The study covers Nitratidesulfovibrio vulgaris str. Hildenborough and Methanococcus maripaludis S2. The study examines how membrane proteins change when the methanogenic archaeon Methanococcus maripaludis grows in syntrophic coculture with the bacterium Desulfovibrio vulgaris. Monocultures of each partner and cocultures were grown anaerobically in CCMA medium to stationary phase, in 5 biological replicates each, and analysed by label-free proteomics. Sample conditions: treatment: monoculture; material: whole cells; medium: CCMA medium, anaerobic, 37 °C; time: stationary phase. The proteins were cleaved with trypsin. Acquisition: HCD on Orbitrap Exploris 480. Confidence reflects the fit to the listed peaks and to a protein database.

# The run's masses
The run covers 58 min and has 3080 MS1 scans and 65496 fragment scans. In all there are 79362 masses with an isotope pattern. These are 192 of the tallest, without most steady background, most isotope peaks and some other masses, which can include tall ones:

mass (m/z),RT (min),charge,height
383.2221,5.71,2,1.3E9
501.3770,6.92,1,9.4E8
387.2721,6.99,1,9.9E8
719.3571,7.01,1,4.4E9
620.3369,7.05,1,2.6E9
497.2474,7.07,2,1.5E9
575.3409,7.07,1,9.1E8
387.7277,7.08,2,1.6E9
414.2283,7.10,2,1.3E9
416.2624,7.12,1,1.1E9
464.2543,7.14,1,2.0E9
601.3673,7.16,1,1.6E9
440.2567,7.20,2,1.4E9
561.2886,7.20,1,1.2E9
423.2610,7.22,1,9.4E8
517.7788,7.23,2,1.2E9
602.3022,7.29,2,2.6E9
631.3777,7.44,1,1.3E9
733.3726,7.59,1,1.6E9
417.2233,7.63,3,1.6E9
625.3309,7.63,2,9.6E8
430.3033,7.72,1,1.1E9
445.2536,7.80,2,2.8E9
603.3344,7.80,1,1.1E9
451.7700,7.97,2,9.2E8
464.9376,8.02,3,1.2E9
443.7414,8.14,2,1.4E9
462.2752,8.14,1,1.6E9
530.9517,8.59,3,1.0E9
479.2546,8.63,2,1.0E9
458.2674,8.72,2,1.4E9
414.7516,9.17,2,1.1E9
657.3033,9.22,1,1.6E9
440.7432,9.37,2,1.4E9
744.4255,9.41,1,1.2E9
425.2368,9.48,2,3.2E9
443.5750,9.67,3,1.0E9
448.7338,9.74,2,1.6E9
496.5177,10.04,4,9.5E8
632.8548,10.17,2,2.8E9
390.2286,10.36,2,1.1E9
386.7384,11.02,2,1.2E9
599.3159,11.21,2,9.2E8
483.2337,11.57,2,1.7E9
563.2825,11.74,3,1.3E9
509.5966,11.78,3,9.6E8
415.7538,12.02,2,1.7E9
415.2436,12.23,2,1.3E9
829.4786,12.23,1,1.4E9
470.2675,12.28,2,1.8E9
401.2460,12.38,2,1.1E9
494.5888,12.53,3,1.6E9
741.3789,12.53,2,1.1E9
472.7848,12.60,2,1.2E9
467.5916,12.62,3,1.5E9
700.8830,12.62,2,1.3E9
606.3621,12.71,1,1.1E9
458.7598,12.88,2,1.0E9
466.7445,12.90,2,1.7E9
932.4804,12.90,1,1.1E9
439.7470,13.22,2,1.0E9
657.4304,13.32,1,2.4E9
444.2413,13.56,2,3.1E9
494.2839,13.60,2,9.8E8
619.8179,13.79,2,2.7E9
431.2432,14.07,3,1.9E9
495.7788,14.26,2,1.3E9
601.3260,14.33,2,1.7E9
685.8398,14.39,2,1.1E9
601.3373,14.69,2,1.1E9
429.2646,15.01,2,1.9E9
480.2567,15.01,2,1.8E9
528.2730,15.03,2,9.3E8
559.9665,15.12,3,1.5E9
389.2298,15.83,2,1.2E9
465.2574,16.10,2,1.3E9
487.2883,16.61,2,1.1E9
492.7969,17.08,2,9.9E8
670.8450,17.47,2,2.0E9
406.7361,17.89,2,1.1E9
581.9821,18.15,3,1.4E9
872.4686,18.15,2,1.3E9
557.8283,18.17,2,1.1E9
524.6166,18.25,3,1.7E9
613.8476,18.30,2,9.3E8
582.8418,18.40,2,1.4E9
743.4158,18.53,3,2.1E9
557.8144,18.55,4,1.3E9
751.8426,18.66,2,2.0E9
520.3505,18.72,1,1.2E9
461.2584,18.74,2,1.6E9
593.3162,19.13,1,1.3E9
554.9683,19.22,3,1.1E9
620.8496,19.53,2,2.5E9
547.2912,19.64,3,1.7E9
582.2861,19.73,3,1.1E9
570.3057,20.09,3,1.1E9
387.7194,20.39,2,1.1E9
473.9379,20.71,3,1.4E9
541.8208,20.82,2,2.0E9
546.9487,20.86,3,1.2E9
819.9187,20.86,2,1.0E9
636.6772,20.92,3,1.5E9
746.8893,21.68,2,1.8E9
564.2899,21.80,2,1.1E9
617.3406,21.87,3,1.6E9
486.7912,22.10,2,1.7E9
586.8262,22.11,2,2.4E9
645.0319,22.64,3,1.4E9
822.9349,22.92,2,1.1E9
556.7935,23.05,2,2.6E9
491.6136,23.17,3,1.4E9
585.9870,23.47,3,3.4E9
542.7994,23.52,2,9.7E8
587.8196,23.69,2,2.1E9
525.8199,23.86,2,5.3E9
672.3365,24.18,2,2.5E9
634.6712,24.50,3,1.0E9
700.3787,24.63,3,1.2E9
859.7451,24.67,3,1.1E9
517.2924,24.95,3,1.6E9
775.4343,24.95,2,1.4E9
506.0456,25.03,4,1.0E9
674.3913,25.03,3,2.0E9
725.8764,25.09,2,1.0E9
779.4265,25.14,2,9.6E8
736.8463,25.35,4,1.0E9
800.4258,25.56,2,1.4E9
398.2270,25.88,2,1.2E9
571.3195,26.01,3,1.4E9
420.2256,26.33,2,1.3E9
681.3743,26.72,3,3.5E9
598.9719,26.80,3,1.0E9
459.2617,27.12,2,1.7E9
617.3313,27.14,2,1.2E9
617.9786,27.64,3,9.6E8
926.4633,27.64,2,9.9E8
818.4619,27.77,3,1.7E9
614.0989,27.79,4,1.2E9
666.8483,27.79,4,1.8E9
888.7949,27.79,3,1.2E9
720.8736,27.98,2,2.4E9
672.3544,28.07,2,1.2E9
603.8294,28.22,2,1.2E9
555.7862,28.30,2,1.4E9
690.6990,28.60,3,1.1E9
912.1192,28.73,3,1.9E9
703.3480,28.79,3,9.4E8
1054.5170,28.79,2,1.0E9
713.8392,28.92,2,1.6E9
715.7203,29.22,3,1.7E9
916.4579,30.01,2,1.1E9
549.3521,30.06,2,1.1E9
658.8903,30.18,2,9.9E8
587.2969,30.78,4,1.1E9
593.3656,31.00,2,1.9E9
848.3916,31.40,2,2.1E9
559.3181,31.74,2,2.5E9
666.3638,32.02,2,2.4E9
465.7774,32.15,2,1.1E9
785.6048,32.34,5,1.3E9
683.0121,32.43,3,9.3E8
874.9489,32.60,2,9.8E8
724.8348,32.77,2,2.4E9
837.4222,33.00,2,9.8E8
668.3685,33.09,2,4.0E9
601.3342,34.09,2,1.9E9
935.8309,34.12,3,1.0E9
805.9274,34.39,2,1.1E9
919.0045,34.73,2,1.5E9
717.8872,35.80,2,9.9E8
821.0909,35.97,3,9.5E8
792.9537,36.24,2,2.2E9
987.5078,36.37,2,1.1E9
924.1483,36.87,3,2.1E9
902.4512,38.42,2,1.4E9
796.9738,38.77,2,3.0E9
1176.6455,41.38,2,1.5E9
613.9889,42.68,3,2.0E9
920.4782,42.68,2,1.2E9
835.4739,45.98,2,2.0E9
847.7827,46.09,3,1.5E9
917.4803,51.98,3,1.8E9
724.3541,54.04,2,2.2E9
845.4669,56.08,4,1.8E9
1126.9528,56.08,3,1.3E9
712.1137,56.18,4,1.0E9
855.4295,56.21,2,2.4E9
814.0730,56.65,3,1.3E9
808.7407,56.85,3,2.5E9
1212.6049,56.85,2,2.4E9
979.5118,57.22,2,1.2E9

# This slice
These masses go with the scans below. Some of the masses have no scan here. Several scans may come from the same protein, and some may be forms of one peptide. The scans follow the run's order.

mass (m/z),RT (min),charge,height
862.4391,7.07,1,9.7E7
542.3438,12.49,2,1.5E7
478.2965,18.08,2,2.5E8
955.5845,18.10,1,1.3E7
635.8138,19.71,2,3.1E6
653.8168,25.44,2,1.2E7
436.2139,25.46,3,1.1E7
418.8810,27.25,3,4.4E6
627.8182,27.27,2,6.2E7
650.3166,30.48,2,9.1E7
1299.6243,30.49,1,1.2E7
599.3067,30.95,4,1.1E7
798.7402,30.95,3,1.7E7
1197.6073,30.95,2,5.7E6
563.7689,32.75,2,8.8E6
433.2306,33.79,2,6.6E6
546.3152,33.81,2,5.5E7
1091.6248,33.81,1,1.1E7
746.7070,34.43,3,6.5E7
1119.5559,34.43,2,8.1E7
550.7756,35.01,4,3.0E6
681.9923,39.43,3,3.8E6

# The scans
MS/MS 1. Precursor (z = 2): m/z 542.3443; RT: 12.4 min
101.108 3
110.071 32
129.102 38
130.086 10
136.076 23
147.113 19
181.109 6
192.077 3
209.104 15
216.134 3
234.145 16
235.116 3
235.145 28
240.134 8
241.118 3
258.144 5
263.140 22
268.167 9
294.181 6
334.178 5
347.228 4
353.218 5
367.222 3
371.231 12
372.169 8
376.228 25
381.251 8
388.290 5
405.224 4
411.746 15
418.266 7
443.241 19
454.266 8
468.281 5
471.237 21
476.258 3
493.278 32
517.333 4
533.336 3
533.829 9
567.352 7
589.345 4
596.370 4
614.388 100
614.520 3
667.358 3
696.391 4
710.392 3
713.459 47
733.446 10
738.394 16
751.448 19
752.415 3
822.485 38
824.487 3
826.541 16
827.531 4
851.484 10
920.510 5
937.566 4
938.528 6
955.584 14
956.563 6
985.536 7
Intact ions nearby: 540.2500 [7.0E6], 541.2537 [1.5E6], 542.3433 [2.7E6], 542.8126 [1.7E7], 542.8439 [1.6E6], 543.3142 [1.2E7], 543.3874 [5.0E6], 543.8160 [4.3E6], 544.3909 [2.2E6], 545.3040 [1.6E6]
Annotation: 147.113 is y1+, 388.290 is y3+, 713.459 is y6+, 826.541 is y7+, 955.584 is y8+, 258.144 is b2+, 371.231 is b3+, 468.281 is b4+, 696.391 is b6+, 824.487 is b7+, 937.566 is b8+, 129.102 is y1-H2O+, 130.086 is y1-NH3+, 240.134 is b2-H2O+, 241.118 is b2-NH3+, 353.218 is b3-H2O+, 101.108 is a1+, 533.336 is precursor-H2O++, 533.829 is precursor-NH3++, 454.266 is internal PIDK, 567.352 is internal PIDKL
First choice: KEIPIDKLK
Confidence in the match: near certain, 99%
Further peaks fit a co-eluting peptide: VYAHPVALSK, charge 2, m/z 542.81; its peaks: 234.145 is y2+, 263.140 is b2+, 334.178 is b3+, 347.228 is y3+, 418.266 is y4+, 471.237 is b4+, 517.333 is y5+, 614.388 is y6+, 667.358 is b6+, 738.394 is b7+, 751.448 is y7+, 822.485 is y8+

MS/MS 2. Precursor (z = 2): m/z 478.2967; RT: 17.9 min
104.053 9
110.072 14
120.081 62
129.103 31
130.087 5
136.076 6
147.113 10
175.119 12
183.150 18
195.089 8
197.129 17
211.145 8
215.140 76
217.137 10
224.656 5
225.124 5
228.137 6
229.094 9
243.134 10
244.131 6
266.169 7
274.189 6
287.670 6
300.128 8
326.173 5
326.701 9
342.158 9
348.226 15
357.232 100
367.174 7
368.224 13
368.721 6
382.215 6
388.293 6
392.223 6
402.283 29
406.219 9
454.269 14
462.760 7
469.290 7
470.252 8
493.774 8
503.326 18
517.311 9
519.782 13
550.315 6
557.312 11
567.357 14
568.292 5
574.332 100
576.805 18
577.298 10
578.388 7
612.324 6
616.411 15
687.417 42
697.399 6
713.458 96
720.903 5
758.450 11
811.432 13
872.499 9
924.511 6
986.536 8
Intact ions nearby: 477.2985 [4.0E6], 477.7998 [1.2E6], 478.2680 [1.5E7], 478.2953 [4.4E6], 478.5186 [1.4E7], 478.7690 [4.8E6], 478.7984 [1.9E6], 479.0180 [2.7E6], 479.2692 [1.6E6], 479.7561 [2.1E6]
Against scan 1, this peptide measures about 128.10 Da lighter. Shared peaks include that scan's y1+, y3+ and y6+. Moved by the same mass: scan 1's b3+ to 243.134 (b2+ here).
Annotation: 147.113 is y1+, 388.293 is y3+, 713.458 is y6+, 357.232 is y6++, 243.134 is b2+, 129.103 is y1-H2O+, 130.087 is y1-NH3+, 348.226 is y6-H2O++, 225.124 is b2-H2O+, 215.140 is a2+, 469.290 is precursor-H2O++, 326.173 is internal PID, 454.269 is internal PIDK
First choice: EIPIDKLK
Confidence in the match: likely, 75%
Further peaks fit a co-eluting peptide: FGHKPLMINNAIGDKVR, charge 4, m/z 478.27; its peaks: 175.119 is y1+, 274.189 is y2+, 342.158 is b3+, 402.283 is y3+, 470.252 is b4+, 517.311 is y4+, 574.332 is y5+, 687.417 is y6+, 758.450 is y7+, 811.432 is b7+, 872.499 is y8+, 924.511 is b8+, 986.536 is y9+

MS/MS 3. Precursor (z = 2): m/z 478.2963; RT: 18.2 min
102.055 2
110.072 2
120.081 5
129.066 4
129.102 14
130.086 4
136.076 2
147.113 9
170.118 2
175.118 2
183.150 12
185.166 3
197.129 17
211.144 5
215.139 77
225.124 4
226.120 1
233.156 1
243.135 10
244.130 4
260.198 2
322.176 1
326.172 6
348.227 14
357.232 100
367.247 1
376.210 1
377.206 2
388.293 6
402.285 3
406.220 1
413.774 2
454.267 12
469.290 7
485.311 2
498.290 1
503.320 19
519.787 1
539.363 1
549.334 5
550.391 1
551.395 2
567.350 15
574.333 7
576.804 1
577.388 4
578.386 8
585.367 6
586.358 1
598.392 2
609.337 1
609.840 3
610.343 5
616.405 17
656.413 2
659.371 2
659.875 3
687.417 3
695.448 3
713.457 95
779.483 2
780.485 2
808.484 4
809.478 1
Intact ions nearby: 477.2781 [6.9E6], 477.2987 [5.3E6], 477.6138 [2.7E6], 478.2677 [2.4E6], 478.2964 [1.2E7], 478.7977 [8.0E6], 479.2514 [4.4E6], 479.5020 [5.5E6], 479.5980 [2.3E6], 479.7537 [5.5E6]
Compared with scan 1, the neutral mass is about 128.10 Da lighter. Shared peaks include that scan's y1+, y3+ and y6+. Moved by the same mass: that scan's b3+ to 243.135 (b2+ here), b8+ to 809.478 (b7+ here).
Annotation: 147.113 is y1+, 260.198 is y2+, 388.293 is y3+, 503.320 is y4+, 616.405 is y5+, 713.457 is y6+, 357.232 is y6++, 413.774 is y7++, 243.135 is b2+, 809.478 is b7+, 129.102 is y1-H2O+, 130.086 is y1-NH3+, 485.311 is y4-H2O+, 598.392 is y5-H2O+, 695.448 is y6-H2O+, 348.227 is y6-H2O++, 225.124 is b2-H2O+, 322.176 is b3-H2O+, 102.055 is a1+, 215.139 is a2+, 469.290 is precursor-H2O++, 183.150 is internal IP-CO, 211.144 is internal IP, 244.130 is internal DK, 326.172 is internal PID, 454.267 is internal PIDK, 567.350 is internal PIDKL
First choice: EIPIDKLK
Confidence in the match: near certain, 99%

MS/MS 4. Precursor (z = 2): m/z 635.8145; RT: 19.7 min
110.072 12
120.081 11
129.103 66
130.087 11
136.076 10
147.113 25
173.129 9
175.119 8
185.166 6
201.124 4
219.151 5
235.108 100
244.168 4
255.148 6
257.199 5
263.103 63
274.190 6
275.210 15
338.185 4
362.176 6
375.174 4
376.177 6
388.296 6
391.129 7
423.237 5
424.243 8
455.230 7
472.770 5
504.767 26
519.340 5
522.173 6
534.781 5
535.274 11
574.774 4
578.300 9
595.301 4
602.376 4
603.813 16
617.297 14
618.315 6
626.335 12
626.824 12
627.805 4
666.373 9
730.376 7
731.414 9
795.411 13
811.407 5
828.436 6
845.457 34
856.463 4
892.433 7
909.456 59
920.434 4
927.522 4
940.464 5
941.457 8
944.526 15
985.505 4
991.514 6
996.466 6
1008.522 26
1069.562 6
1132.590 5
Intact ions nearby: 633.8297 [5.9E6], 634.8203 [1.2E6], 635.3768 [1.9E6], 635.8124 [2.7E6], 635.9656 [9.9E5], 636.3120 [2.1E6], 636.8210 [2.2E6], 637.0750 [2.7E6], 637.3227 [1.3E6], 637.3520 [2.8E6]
Annotation: 147.113 is y1+, 275.210 is y2+, 388.296 is y3+, 519.340 is y4+, 666.373 is y5+, 795.411 is y6+, 909.456 is y7+, 455.230 is y7++, 1008.522 is y8+, 504.767 is y8++, 578.300 is y9++, 263.103 is b2+, 362.176 is b3+, 129.103 is y1-H2O+, 130.087 is y1-NH3+, 257.199 is y2-H2O+, 731.414 is y6-CH4SO+, 845.457 is y7-CH4SO+, 892.433 is y7-NH3+, 944.526 is y8-CH4SO+, 991.514 is y8-NH3+, 472.770 is y8-CH4SO++, 235.108 is a2+, 603.813 is precursor-CH4SO++, 391.129 is internal NEM(ox), 522.173 is internal NEM(ox)M, 120.081 is immonium F
First choice: DFVNEM(ox)MIKK
Confidence in the match: very likely, 90%
Other candidates: DFVNEMM(ox)IKK - long shot, 10%
The peaks do not settle the modification site.

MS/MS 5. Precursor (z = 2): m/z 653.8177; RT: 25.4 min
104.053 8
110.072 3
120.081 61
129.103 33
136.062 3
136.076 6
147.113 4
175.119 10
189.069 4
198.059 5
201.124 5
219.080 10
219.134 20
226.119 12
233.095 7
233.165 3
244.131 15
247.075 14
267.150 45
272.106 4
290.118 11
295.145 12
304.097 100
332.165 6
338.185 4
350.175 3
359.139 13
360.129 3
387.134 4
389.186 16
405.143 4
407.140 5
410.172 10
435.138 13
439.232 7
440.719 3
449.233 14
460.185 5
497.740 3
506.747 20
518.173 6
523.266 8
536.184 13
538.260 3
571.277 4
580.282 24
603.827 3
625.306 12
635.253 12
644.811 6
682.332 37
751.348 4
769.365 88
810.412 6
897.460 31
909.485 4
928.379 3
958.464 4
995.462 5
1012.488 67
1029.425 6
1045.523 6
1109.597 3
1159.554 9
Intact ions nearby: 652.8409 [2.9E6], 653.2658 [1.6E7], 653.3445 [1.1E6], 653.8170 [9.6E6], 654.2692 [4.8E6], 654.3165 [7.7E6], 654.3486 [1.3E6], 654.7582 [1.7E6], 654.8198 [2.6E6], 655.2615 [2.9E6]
Annotation: 175.119 is y1+, 338.185 is y2+, 439.232 is y3+, 769.365 is y6+, 897.460 is y7+, 449.233 is y7++, 1012.488 is y8+, 506.747 is y8++, 1159.554 is y9+, 580.282 is y9++, 295.145 is b2+, 410.172 is b3+, 625.306 is b5+, 751.348 is y6-H2O+, 440.719 is y7-NH3++, 995.462 is y8-NH3+, 497.740 is y8-H2O++, 571.277 is y9-H2O++, 267.150 is a2+, 644.811 is precursor-H2O++, 244.131 is internal DK, 120.081 is immonium F, 136.076 is immonium Y
First choice: FFDKSGWTYR
Confidence in the match: near certain, 99%

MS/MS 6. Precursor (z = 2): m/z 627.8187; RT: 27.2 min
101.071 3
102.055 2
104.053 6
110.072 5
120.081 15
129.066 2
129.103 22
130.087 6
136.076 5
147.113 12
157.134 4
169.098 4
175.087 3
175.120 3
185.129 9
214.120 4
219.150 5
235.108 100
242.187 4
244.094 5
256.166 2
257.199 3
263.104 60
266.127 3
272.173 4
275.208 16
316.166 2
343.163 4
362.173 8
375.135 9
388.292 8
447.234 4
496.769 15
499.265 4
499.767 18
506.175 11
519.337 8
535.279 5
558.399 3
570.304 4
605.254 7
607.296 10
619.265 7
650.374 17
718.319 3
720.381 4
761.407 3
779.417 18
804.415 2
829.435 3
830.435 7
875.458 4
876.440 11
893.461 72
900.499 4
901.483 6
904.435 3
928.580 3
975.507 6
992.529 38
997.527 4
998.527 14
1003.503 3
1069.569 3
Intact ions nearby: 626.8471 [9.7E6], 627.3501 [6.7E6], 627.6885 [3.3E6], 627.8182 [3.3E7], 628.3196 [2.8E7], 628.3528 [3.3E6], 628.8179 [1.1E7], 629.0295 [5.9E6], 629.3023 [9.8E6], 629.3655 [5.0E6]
Against scan 4, the neutral mass is about 15.99 Da lighter. Recurring here: that scan's b2+, b3+, y1+, y2+, y3+ and y4+. Shifted by that mass, divided by the ion's charge: scan 4's y5+ to 650.374, y6+ to 779.417, y7+ to 893.461, y7++ to 447.234, y8+ to 992.529.
Annotation: 147.113 is y1+, 275.208 is y2+, 388.292 is y3+, 519.337 is y4+, 650.374 is y5+, 779.417 is y6+, 893.461 is y7+, 447.234 is y7++, 992.529 is y8+, 496.769 is y8++, 570.304 is y9++, 263.104 is b2+, 362.173 is b3+, 605.254 is b5+, 129.103 is y1-H2O+, 130.087 is y1-NH3+, 257.199 is y2-H2O+, 761.407 is y6-H2O+, 875.458 is y7-H2O+, 876.440 is y7-NH3+, 975.507 is y8-NH3+, 235.108 is a2+, 214.120 is internal VN, 242.187 is internal IK, 244.094 is internal NE, 343.163 is internal VNE, 375.135 is internal NEM, 506.175 is internal NEMM, 102.055 is immonium E, 104.053 is immonium M, 120.081 is immonium F
First choice: DFVNEMMIKK
Confidence in the match: near certain, 99%
Further peaks fit a co-eluting peptide: HQVAGNITMEQIVKIAK, charge 3, m/z 627.36; its peaks: 266.127 is b2+, 558.399 is y5+, 607.296 is b6+, 720.381 is b7+, 928.580 is y8+

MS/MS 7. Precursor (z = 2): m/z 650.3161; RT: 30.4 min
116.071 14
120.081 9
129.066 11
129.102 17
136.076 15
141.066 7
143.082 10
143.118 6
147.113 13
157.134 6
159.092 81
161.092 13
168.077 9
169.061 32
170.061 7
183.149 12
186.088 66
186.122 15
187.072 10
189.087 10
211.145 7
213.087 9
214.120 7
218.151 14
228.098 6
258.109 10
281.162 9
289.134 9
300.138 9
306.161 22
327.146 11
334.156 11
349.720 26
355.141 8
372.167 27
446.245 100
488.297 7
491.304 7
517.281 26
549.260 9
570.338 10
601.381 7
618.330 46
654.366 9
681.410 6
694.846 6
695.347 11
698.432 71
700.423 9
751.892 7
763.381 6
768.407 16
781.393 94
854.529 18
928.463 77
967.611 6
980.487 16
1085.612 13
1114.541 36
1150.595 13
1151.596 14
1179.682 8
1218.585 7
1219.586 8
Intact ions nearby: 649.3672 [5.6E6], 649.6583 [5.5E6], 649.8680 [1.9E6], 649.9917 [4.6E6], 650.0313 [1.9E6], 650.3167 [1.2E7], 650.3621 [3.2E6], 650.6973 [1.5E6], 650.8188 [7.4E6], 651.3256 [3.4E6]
Annotation: 147.113 is y1+, 218.151 is y2+, 446.245 is y4+, 517.281 is y5+, 618.330 is y6+, 781.393 is y7+, 928.463 is y8+, 1114.541 is y9+, 186.088 is b2+, 372.167 is b3+, 129.102 is y1-H2O+, 763.381 is y7-H2O+, 549.260 is y9-NH3++, 168.077 is b2-H2O+, 169.061 is b2-NH3+, 355.141 is b3-NH3+, 300.138 is internal APM, 306.161 is internal WF-CO, 334.156 is internal WF, 120.081 is immonium F, 136.076 is immonium Y, 159.092 is immonium W
First choice: GQWFYTAPMAK
Confidence in the match: near certain, 99%

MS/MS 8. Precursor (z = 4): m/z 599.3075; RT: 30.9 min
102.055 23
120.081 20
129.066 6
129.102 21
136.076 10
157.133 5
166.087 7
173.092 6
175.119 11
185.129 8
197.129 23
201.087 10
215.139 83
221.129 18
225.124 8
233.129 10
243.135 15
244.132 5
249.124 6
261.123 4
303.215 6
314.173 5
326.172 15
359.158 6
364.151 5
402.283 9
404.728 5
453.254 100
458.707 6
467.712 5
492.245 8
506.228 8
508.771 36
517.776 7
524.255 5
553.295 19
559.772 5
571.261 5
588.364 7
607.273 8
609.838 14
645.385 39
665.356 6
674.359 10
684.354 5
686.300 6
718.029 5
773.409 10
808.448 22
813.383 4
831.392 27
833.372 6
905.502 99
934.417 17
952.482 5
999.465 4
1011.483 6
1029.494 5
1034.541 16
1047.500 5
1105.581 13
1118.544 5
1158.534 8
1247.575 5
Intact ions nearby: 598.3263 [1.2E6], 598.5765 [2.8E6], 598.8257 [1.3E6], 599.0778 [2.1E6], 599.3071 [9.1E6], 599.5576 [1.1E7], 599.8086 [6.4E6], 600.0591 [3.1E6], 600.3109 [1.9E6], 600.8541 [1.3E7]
Annotation: 175.119 is y1+, 303.215 is y2+, 402.283 is y3+, 588.364 is y4+, 645.385 is y5+, 808.448 is y6+, 404.728 is y6++, 905.502 is y7+, 453.254 is y7++, 1034.541 is y8+, 517.776 is y8++, 1105.581 is y9+, 553.295 is y9++, 609.838 is y10++, 674.359 is y11++, 773.409 is y13++, 952.482 is y16++, 684.354 is y17+++, 718.029 is y18+++, 243.135 is b2+, 1047.500 is b9+, 524.255 is b9++, 508.771 is y8-H2O++, 665.356 is y11-H2O++, 225.124 is b2-H2O+, 326.172 is b3-H2O+, 831.392 is b7-H2O+, 1029.494 is b9-H2O+, 1158.534 is b10-H2O+, 102.055 is a1+, 215.139 is a2+, 157.133 is internal LA-CO, 173.092 is internal AE-CO, 185.129 is internal LA, 201.087 is internal AE, 221.129 is internal TF-CO, 233.129 is internal PY-CO, 244.132 is internal DK, 249.124 is internal TF, 261.123 is internal PY, 314.173 is internal ELA, 359.158 is internal DKD, 364.151 is internal TFD, 492.245 is internal TFDK, 506.228 is internal FDKD, 120.081 is immonium F, 136.076 is immonium Y
First choice: EITFDKDPTELAEPYGWVKR
Confidence in the match: near certain, 99%

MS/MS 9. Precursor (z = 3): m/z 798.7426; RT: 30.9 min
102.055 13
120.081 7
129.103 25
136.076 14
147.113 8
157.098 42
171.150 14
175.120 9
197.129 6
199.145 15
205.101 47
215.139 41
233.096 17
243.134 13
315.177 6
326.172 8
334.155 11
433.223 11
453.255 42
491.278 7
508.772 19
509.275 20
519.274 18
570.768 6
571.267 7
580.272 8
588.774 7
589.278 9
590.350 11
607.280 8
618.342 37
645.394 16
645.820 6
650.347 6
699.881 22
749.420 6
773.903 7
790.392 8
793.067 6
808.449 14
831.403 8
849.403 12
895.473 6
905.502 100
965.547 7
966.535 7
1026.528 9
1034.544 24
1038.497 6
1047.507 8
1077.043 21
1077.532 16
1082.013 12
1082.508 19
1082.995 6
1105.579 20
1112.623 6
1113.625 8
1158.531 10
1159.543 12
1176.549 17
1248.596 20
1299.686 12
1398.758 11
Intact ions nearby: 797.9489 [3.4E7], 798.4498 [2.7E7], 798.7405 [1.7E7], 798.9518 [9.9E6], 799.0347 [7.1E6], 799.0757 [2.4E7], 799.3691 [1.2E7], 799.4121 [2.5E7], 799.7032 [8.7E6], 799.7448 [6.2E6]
Same neutral mass as scan 8, at another charge and at about the same time. The peaks in common include scan 8's b9+, y1+, y5+, y6+, y7+, y7++, y8+ and y9+.
Annotation: 175.120 is y1+, 645.394 is y5+, 808.449 is y6+, 905.502 is y7+, 453.255 is y7++, 1034.544 is y8+, 1105.579 is y9+, 243.134 is b2+, 849.403 is b7+, 1047.507 is b9+, 1176.549 is b10+, 588.774 is b10++, 508.772 is y8-H2O++, 326.172 is b3-H2O+, 831.403 is b7-H2O+, 1158.531 is b10-H2O+, 102.055 is a1+, 215.139 is a2+, 793.067 is precursor-NH3+++, 120.081 is immonium F, 136.076 is immonium Y, 509.275 is y8-H2O++ 13C, 589.278 is b10++ 13C, 1159.543 is b10-H2O+ 13C
First choice: EITFDKDPTELAEPYGWVKR
Confidence in the match: near certain, 99%

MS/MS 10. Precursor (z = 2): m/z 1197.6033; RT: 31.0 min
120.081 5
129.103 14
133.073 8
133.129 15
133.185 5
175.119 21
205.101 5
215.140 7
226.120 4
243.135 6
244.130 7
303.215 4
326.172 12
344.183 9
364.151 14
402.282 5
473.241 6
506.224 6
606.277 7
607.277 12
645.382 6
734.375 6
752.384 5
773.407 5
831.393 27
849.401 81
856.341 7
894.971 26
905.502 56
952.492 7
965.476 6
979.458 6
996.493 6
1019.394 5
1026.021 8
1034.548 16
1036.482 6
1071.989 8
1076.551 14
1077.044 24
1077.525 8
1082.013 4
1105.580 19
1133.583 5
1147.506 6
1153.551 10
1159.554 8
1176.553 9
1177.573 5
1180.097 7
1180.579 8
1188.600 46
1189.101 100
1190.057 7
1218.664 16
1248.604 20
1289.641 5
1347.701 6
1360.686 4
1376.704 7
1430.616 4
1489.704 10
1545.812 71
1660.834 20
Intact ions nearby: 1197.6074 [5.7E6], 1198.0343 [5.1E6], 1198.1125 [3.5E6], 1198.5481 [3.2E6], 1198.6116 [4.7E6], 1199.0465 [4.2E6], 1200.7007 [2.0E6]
The same neutral mass as scan 8, in a different charge state and at about the same time. The peaks in common include scan 8's y2+, y3+, y5+, y7+, y8+, y9+, y13++ and y16++.
Annotation: 175.119 is y1+, 303.215 is y2+, 402.282 is y3+, 645.382 is y5+, 905.502 is y7+, 1034.548 is y8+, 1105.580 is y9+, 1218.664 is y10+, 1347.701 is y11+, 1545.812 is y13+, 773.407 is y13++, 1660.834 is y14+, 894.971 is y15++, 952.492 is y16++, 1026.021 is y17++, 1076.551 is y18++, 243.135 is b2+, 344.183 is b3+, 606.277 is b5+, 734.375 is b6+, 849.401 is b7+, 1176.553 is b10+, 1289.641 is b11+, 1360.686 is b12+, 1489.704 is b13+, 326.172 is b3-H2O+, 473.241 is b4-H2O+, 831.393 is b7-H2O+, 215.140 is a2+, 1188.600 is precursor-H2O++, 1189.101 is precursor-NH3++, 244.130 is internal DK, 364.151 is internal TFD, 506.224 is internal FDKD, 120.081 is immonium F, 1077.044 is y18++ 13C
First choice: EITFDKDPTELAEPYGWVKR
Confidence in the match: near certain, 99%

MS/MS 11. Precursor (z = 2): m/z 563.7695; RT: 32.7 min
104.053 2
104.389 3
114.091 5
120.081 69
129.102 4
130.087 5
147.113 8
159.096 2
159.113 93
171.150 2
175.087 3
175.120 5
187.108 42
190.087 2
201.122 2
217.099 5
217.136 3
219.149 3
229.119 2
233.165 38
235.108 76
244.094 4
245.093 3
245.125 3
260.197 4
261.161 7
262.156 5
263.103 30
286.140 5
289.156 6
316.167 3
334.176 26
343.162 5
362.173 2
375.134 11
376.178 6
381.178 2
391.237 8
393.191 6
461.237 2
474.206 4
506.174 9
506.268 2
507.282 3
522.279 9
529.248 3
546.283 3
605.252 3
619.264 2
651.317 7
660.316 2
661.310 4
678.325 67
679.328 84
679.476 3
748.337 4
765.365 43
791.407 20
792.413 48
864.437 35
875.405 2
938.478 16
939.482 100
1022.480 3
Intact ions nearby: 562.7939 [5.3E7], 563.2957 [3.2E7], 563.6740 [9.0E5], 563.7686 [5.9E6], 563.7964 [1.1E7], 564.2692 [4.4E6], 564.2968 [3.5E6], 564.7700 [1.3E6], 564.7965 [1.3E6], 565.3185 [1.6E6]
Compared with scan 6, this peptide measures about 128.10 Da lighter. Recurring here: scan 6's b2+, b3+, b5+ and y1+. Moved by the same mass: scan 6's y3+ to 260.197 (y2+ here), y4+ to 391.237 (y3+ here), y5+ to 522.279 (y4+ here), y6+ to 651.317 (y5+ here), y7+ to 765.365 (y6+ here).
Annotation: 147.113 is y1+, 260.197 is y2+, 391.237 is y3+, 522.279 is y4+, 651.317 is y5+, 765.365 is y6+, 864.437 is y7+, 263.103 is b2+, 362.173 is b3+, 605.252 is b5+, 129.102 is y1-H2O+, 130.087 is y1-NH3+, 748.337 is y6-NH3+, 245.093 is b2-H2O+, 235.108 is a2+, 334.176 is a3+, 343.162 is internal VNE, 375.134 is internal NEM, 474.206 is internal VNEM, 506.174 is internal NEMM, 104.053 is immonium M, 120.081 is immonium F
First choice: DFVNEMMIK
Confidence in the match: near certain, 99%
Further peaks fit a co-eluting peptide: SVFIDGLMSR, charge 2, m/z 562.79; its peaks: 175.120 is y1+, 187.108 is b2+, 393.191 is y3+, 678.325 is y6+, 791.407 is y7+, 938.478 is y8+

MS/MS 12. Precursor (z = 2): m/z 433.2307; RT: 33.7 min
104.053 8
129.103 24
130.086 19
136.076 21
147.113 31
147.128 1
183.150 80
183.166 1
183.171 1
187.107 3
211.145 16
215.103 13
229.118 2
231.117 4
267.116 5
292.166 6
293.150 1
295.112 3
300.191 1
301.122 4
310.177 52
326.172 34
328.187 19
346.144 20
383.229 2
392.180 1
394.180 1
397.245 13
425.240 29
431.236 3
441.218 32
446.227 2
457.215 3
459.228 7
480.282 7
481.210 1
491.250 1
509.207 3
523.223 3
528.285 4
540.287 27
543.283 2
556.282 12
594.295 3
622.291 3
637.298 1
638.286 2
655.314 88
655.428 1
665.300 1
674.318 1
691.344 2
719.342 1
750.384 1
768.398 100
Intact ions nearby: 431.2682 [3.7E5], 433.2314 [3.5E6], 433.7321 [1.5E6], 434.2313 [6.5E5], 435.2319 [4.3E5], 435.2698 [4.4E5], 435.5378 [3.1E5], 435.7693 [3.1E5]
Annotation: 147.113 is y1+, 310.177 is y2+, 441.218 is y3+, 540.287 is y4+, 655.314 is y5+, 768.398 is y6+, 211.145 is b2+, 326.172 is b3+, 425.240 is b4+, 556.282 is b5+, 719.342 is b6+, 129.103 is y1-H2O+, 130.086 is y1-NH3+, 292.166 is y2-H2O+, 293.150 is y2-NH3+, 637.298 is y5-H2O+, 638.286 is y5-NH3+, 750.384 is y6-H2O+, 183.150 is a2+, 397.245 is a4+, 528.285 is a5+, 187.107 is internal DV-CO, 215.103 is internal DV, 229.118 is internal LD, 231.117 is internal VM, 267.116 is internal MY-CO, 295.112 is internal MY, 328.187 is internal LDV, 346.144 is internal DVM, 394.180 is internal VMY, 459.228 is internal LDVM, 509.207 is internal DVMY, 104.053 is immonium M, 136.076 is immonium Y
First choice: PLDVMYK
Confidence in the match: near certain, 99%

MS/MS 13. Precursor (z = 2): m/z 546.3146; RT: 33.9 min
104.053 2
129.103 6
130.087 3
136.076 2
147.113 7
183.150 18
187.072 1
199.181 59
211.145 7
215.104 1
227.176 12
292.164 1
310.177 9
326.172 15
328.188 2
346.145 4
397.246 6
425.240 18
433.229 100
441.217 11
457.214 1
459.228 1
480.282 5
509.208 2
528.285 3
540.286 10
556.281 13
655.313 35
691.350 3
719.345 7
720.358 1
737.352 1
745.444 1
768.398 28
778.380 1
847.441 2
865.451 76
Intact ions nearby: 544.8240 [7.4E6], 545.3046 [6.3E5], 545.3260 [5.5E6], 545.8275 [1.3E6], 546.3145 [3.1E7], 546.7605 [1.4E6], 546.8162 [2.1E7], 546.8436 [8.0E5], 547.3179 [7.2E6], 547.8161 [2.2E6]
Compared with scan 12, the neutral mass is about 226.17 Da heavier. The two peak together, so the shorter may have broken off the longer in the ion source. The peaks in common include scan 12's y1+, y2+, y3+, y4+, y5+ and y6+.
Annotation: 147.113 is y1+, 310.177 is y2+, 441.217 is y3+, 540.286 is y4+, 655.313 is y5+, 768.398 is y6+, 865.451 is y7+, 433.229 is y7++, 227.176 is b2+, 129.103 is y1-H2O+, 130.087 is y1-NH3+, 292.164 is y2-H2O+, 847.441 is y7-H2O+, 199.181 is a2+, 183.150 is internal IP-CO, 211.145 is internal IP, 215.104 is internal DV, 326.172 is internal PLD, 328.188 is internal LDV, 346.145 is internal DVM, 425.240 is internal PLDV, 459.228 is internal LDVM, 509.208 is internal DVMY, 556.281 is internal PLDVM, 719.345 is internal PLDVMY, 104.053 is immonium M, 136.076 is immonium Y
First choice: LIPLDVMYK
Confidence in the match: near certain, 99%

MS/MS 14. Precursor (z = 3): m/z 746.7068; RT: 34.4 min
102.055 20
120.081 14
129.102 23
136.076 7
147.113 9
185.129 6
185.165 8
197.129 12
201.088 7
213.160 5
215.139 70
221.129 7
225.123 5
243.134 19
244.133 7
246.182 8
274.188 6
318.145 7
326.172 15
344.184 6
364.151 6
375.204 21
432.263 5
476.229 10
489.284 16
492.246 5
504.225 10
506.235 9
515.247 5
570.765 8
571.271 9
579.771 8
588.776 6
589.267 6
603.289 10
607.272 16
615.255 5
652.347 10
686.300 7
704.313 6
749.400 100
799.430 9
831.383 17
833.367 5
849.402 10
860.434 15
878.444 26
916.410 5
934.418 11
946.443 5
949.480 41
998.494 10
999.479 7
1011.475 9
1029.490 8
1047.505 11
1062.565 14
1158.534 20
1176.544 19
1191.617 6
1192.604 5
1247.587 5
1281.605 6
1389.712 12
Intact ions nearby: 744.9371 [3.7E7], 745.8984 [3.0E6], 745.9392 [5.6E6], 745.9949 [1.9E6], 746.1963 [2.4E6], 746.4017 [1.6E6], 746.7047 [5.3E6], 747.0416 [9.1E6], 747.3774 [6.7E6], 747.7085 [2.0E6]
Against scan 10, this peptide measures about 156.09 Da lighter. Recurring here: that scan's b2+, b3+, b7+ and b10+. Moved by the same mass: that scan's y3+ to 246.182 (y2+ here), y5+ to 489.284 (y4+ here), y7+ to 749.400 (y6+ here), y8+ to 878.444 (y7+ here), y9+ to 949.480 (y8+ here).
Annotation: 147.113 is y1+, 246.182 is y2+, 432.263 is y3+, 489.284 is y4+, 652.347 is y5+, 749.400 is y6+, 375.204 is y6++, 878.444 is y7+, 949.480 is y8+, 1062.565 is y9+, 1191.617 is y10+, 1389.712 is y12+, 998.494 is y17++, 243.134 is b2+, 344.184 is b3+, 849.402 is b7+, 1047.505 is b9+, 1176.544 is b10+, 588.776 is b10++, 129.102 is y1-H2O+, 860.434 is y7-H2O+, 225.123 is b2-H2O+, 326.172 is b3-H2O+, 831.383 is b7-H2O+, 1029.490 is b9-H2O+, 515.247 is b9-H2O++, 1158.534 is b10-H2O+, 579.771 is b10-H2O++, 102.055 is a1+, 215.139 is a2+, 185.129 is internal LA, 201.088 is internal AE, 318.145 is internal PYG, 364.151 is internal TFD, 492.246 is internal TFDK, 504.225 is internal PYGW, 120.081 is immonium F, 136.076 is immonium Y
First choice: EITFDKDPTELAEPYGWVK
Confidence in the match: near certain, 99%

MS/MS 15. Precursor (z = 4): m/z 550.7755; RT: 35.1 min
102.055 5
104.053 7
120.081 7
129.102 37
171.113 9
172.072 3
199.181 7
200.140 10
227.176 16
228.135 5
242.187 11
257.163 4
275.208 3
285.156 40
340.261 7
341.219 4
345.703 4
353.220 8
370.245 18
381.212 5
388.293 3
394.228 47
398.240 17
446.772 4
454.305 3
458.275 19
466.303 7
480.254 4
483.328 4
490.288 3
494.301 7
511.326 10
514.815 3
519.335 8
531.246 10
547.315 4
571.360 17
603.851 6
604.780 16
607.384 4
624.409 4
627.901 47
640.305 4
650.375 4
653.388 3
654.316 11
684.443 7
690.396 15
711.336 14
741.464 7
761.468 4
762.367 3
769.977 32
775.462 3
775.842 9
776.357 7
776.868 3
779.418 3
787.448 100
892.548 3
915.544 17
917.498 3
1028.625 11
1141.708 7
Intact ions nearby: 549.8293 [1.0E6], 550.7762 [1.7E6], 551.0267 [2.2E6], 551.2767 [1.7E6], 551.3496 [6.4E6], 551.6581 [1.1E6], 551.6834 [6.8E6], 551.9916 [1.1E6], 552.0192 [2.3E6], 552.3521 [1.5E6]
Compared with scan 6, this peptide measures about 945.45 Da heavier. The peaks in common include that scan's y2+, y3+, y4+, y5+ and y6+.
Annotation: 275.208 is y2+, 388.293 is y3+, 519.335 is y4+, 650.375 is y5+, 779.418 is y6+, 531.246 is b8++, 604.780 is b9++, 654.316 is b10++, 711.336 is b11++, 129.102 is y1-H2O+, 102.055 is immonium E, 104.053 is immonium M, 120.081 is immonium F
First choice: REPEMFRDFVNEMMIKK
Confidence in the match: very likely, 90%

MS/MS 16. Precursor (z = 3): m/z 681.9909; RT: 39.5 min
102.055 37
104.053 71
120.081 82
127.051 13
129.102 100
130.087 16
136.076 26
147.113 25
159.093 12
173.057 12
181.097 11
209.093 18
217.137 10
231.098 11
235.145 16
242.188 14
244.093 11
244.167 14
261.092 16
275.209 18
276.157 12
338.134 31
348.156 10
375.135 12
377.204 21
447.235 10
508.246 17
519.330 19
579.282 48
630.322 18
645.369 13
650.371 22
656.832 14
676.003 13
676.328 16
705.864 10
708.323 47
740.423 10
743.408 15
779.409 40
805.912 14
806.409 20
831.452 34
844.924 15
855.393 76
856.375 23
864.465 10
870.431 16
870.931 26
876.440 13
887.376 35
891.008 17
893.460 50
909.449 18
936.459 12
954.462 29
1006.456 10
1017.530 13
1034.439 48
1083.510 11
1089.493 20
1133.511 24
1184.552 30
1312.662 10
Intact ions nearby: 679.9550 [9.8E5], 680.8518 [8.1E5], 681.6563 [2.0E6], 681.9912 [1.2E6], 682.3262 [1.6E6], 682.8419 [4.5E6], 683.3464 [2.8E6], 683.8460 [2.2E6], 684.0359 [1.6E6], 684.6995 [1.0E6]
Compared with scan 15, this peptide measures about 156.12 Da lighter. Recurring here: that scan's y2+, y4+, y5+ and y6+.
Annotation: 147.113 is y1+, 275.209 is y2+, 519.330 is y4+, 650.371 is y5+, 779.409 is y6+, 893.460 is y7+, 447.235 is y7++, 705.864 is y11++, 844.924 is y13++, 909.449 is y14++, 129.102 is y1-H2O+, 130.087 is y1-NH3+, 876.440 is y7-NH3+, 209.093 is b2-H2O+, 338.134 is b3-H2O+, 887.376 is b7-H2O+, 1034.439 is b8-H2O+, 1133.511 is b9-H2O+, 102.055 is a1+, 676.003 is precursor-H2O+++, 676.328 is precursor-NH3+++, 242.188 is internal IK, 244.093 is internal NE, 261.092 is internal EM, 375.135 is internal NEM, 104.053 is immonium M, 120.081 is immonium F
First choice: EPEMFRDFVNEMMIKK
Confidence in the match: very likely, 90%
Further peaks fit a co-eluting peptide: GDMENALKTEVFEAMTEK, charge 3, m/z 681.65; its peaks: 173.057 is b2+, 276.157 is y2+, 377.204 is y3+, 508.246 is y4+, 579.282 is y5+, 708.323 is y6+, 855.393 is y7+, 954.462 is y8+, 1083.510 is y9+, 1089.493 is b10+, 1184.552 is y10+

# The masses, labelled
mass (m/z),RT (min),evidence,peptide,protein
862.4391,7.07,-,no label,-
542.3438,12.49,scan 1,KEIPIDKLK,serS
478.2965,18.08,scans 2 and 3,EIPIDKLK,serS
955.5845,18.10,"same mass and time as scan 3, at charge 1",EIPIDKLK,serS
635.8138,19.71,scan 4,DFVNEM(ox)MIKK (site uncertain),serS
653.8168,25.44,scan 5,FFDKSGWTYR,serS
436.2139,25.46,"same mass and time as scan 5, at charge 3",FFDKSGWTYR,serS
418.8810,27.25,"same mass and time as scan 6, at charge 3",DFVNEMMIKK,serS
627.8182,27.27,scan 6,DFVNEMMIKK,serS
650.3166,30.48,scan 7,GQWFYTAPMAK,serS
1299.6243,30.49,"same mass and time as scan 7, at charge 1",GQWFYTAPMAK,serS
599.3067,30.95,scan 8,EITFDKDPTELAEPYGWVKR,serS
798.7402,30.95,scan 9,EITFDKDPTELAEPYGWVKR,serS
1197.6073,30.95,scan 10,EITFDKDPTELAEPYGWVKR,serS
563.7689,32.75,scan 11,DFVNEMMIK,serS
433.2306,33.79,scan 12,PLDVMYK,serS
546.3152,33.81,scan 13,LIPLDVMYK,serS
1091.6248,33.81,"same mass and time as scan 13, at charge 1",LIPLDVMYK,serS
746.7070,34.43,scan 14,EITFDKDPTELAEPYGWVK,serS
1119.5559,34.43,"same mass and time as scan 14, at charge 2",EITFDKDPTELAEPYGWVK,serS
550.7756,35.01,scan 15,REPEMFRDFVNEMMIKK,serS
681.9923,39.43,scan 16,EPEMFRDFVNEMMIKK,serS

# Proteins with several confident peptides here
- Scans 1, 3, 4, 5, 6, 7, 8, 9, 10, 11, 12, 13, 14, 15 and 16: 12 peptides of Type-2 serine--tRNA ligase (serS, O30520). These scans cover residues 188-207, 212-222, 249-257, 276-300 and 335-344 of its 514 residues. Scan 2 may belong here too.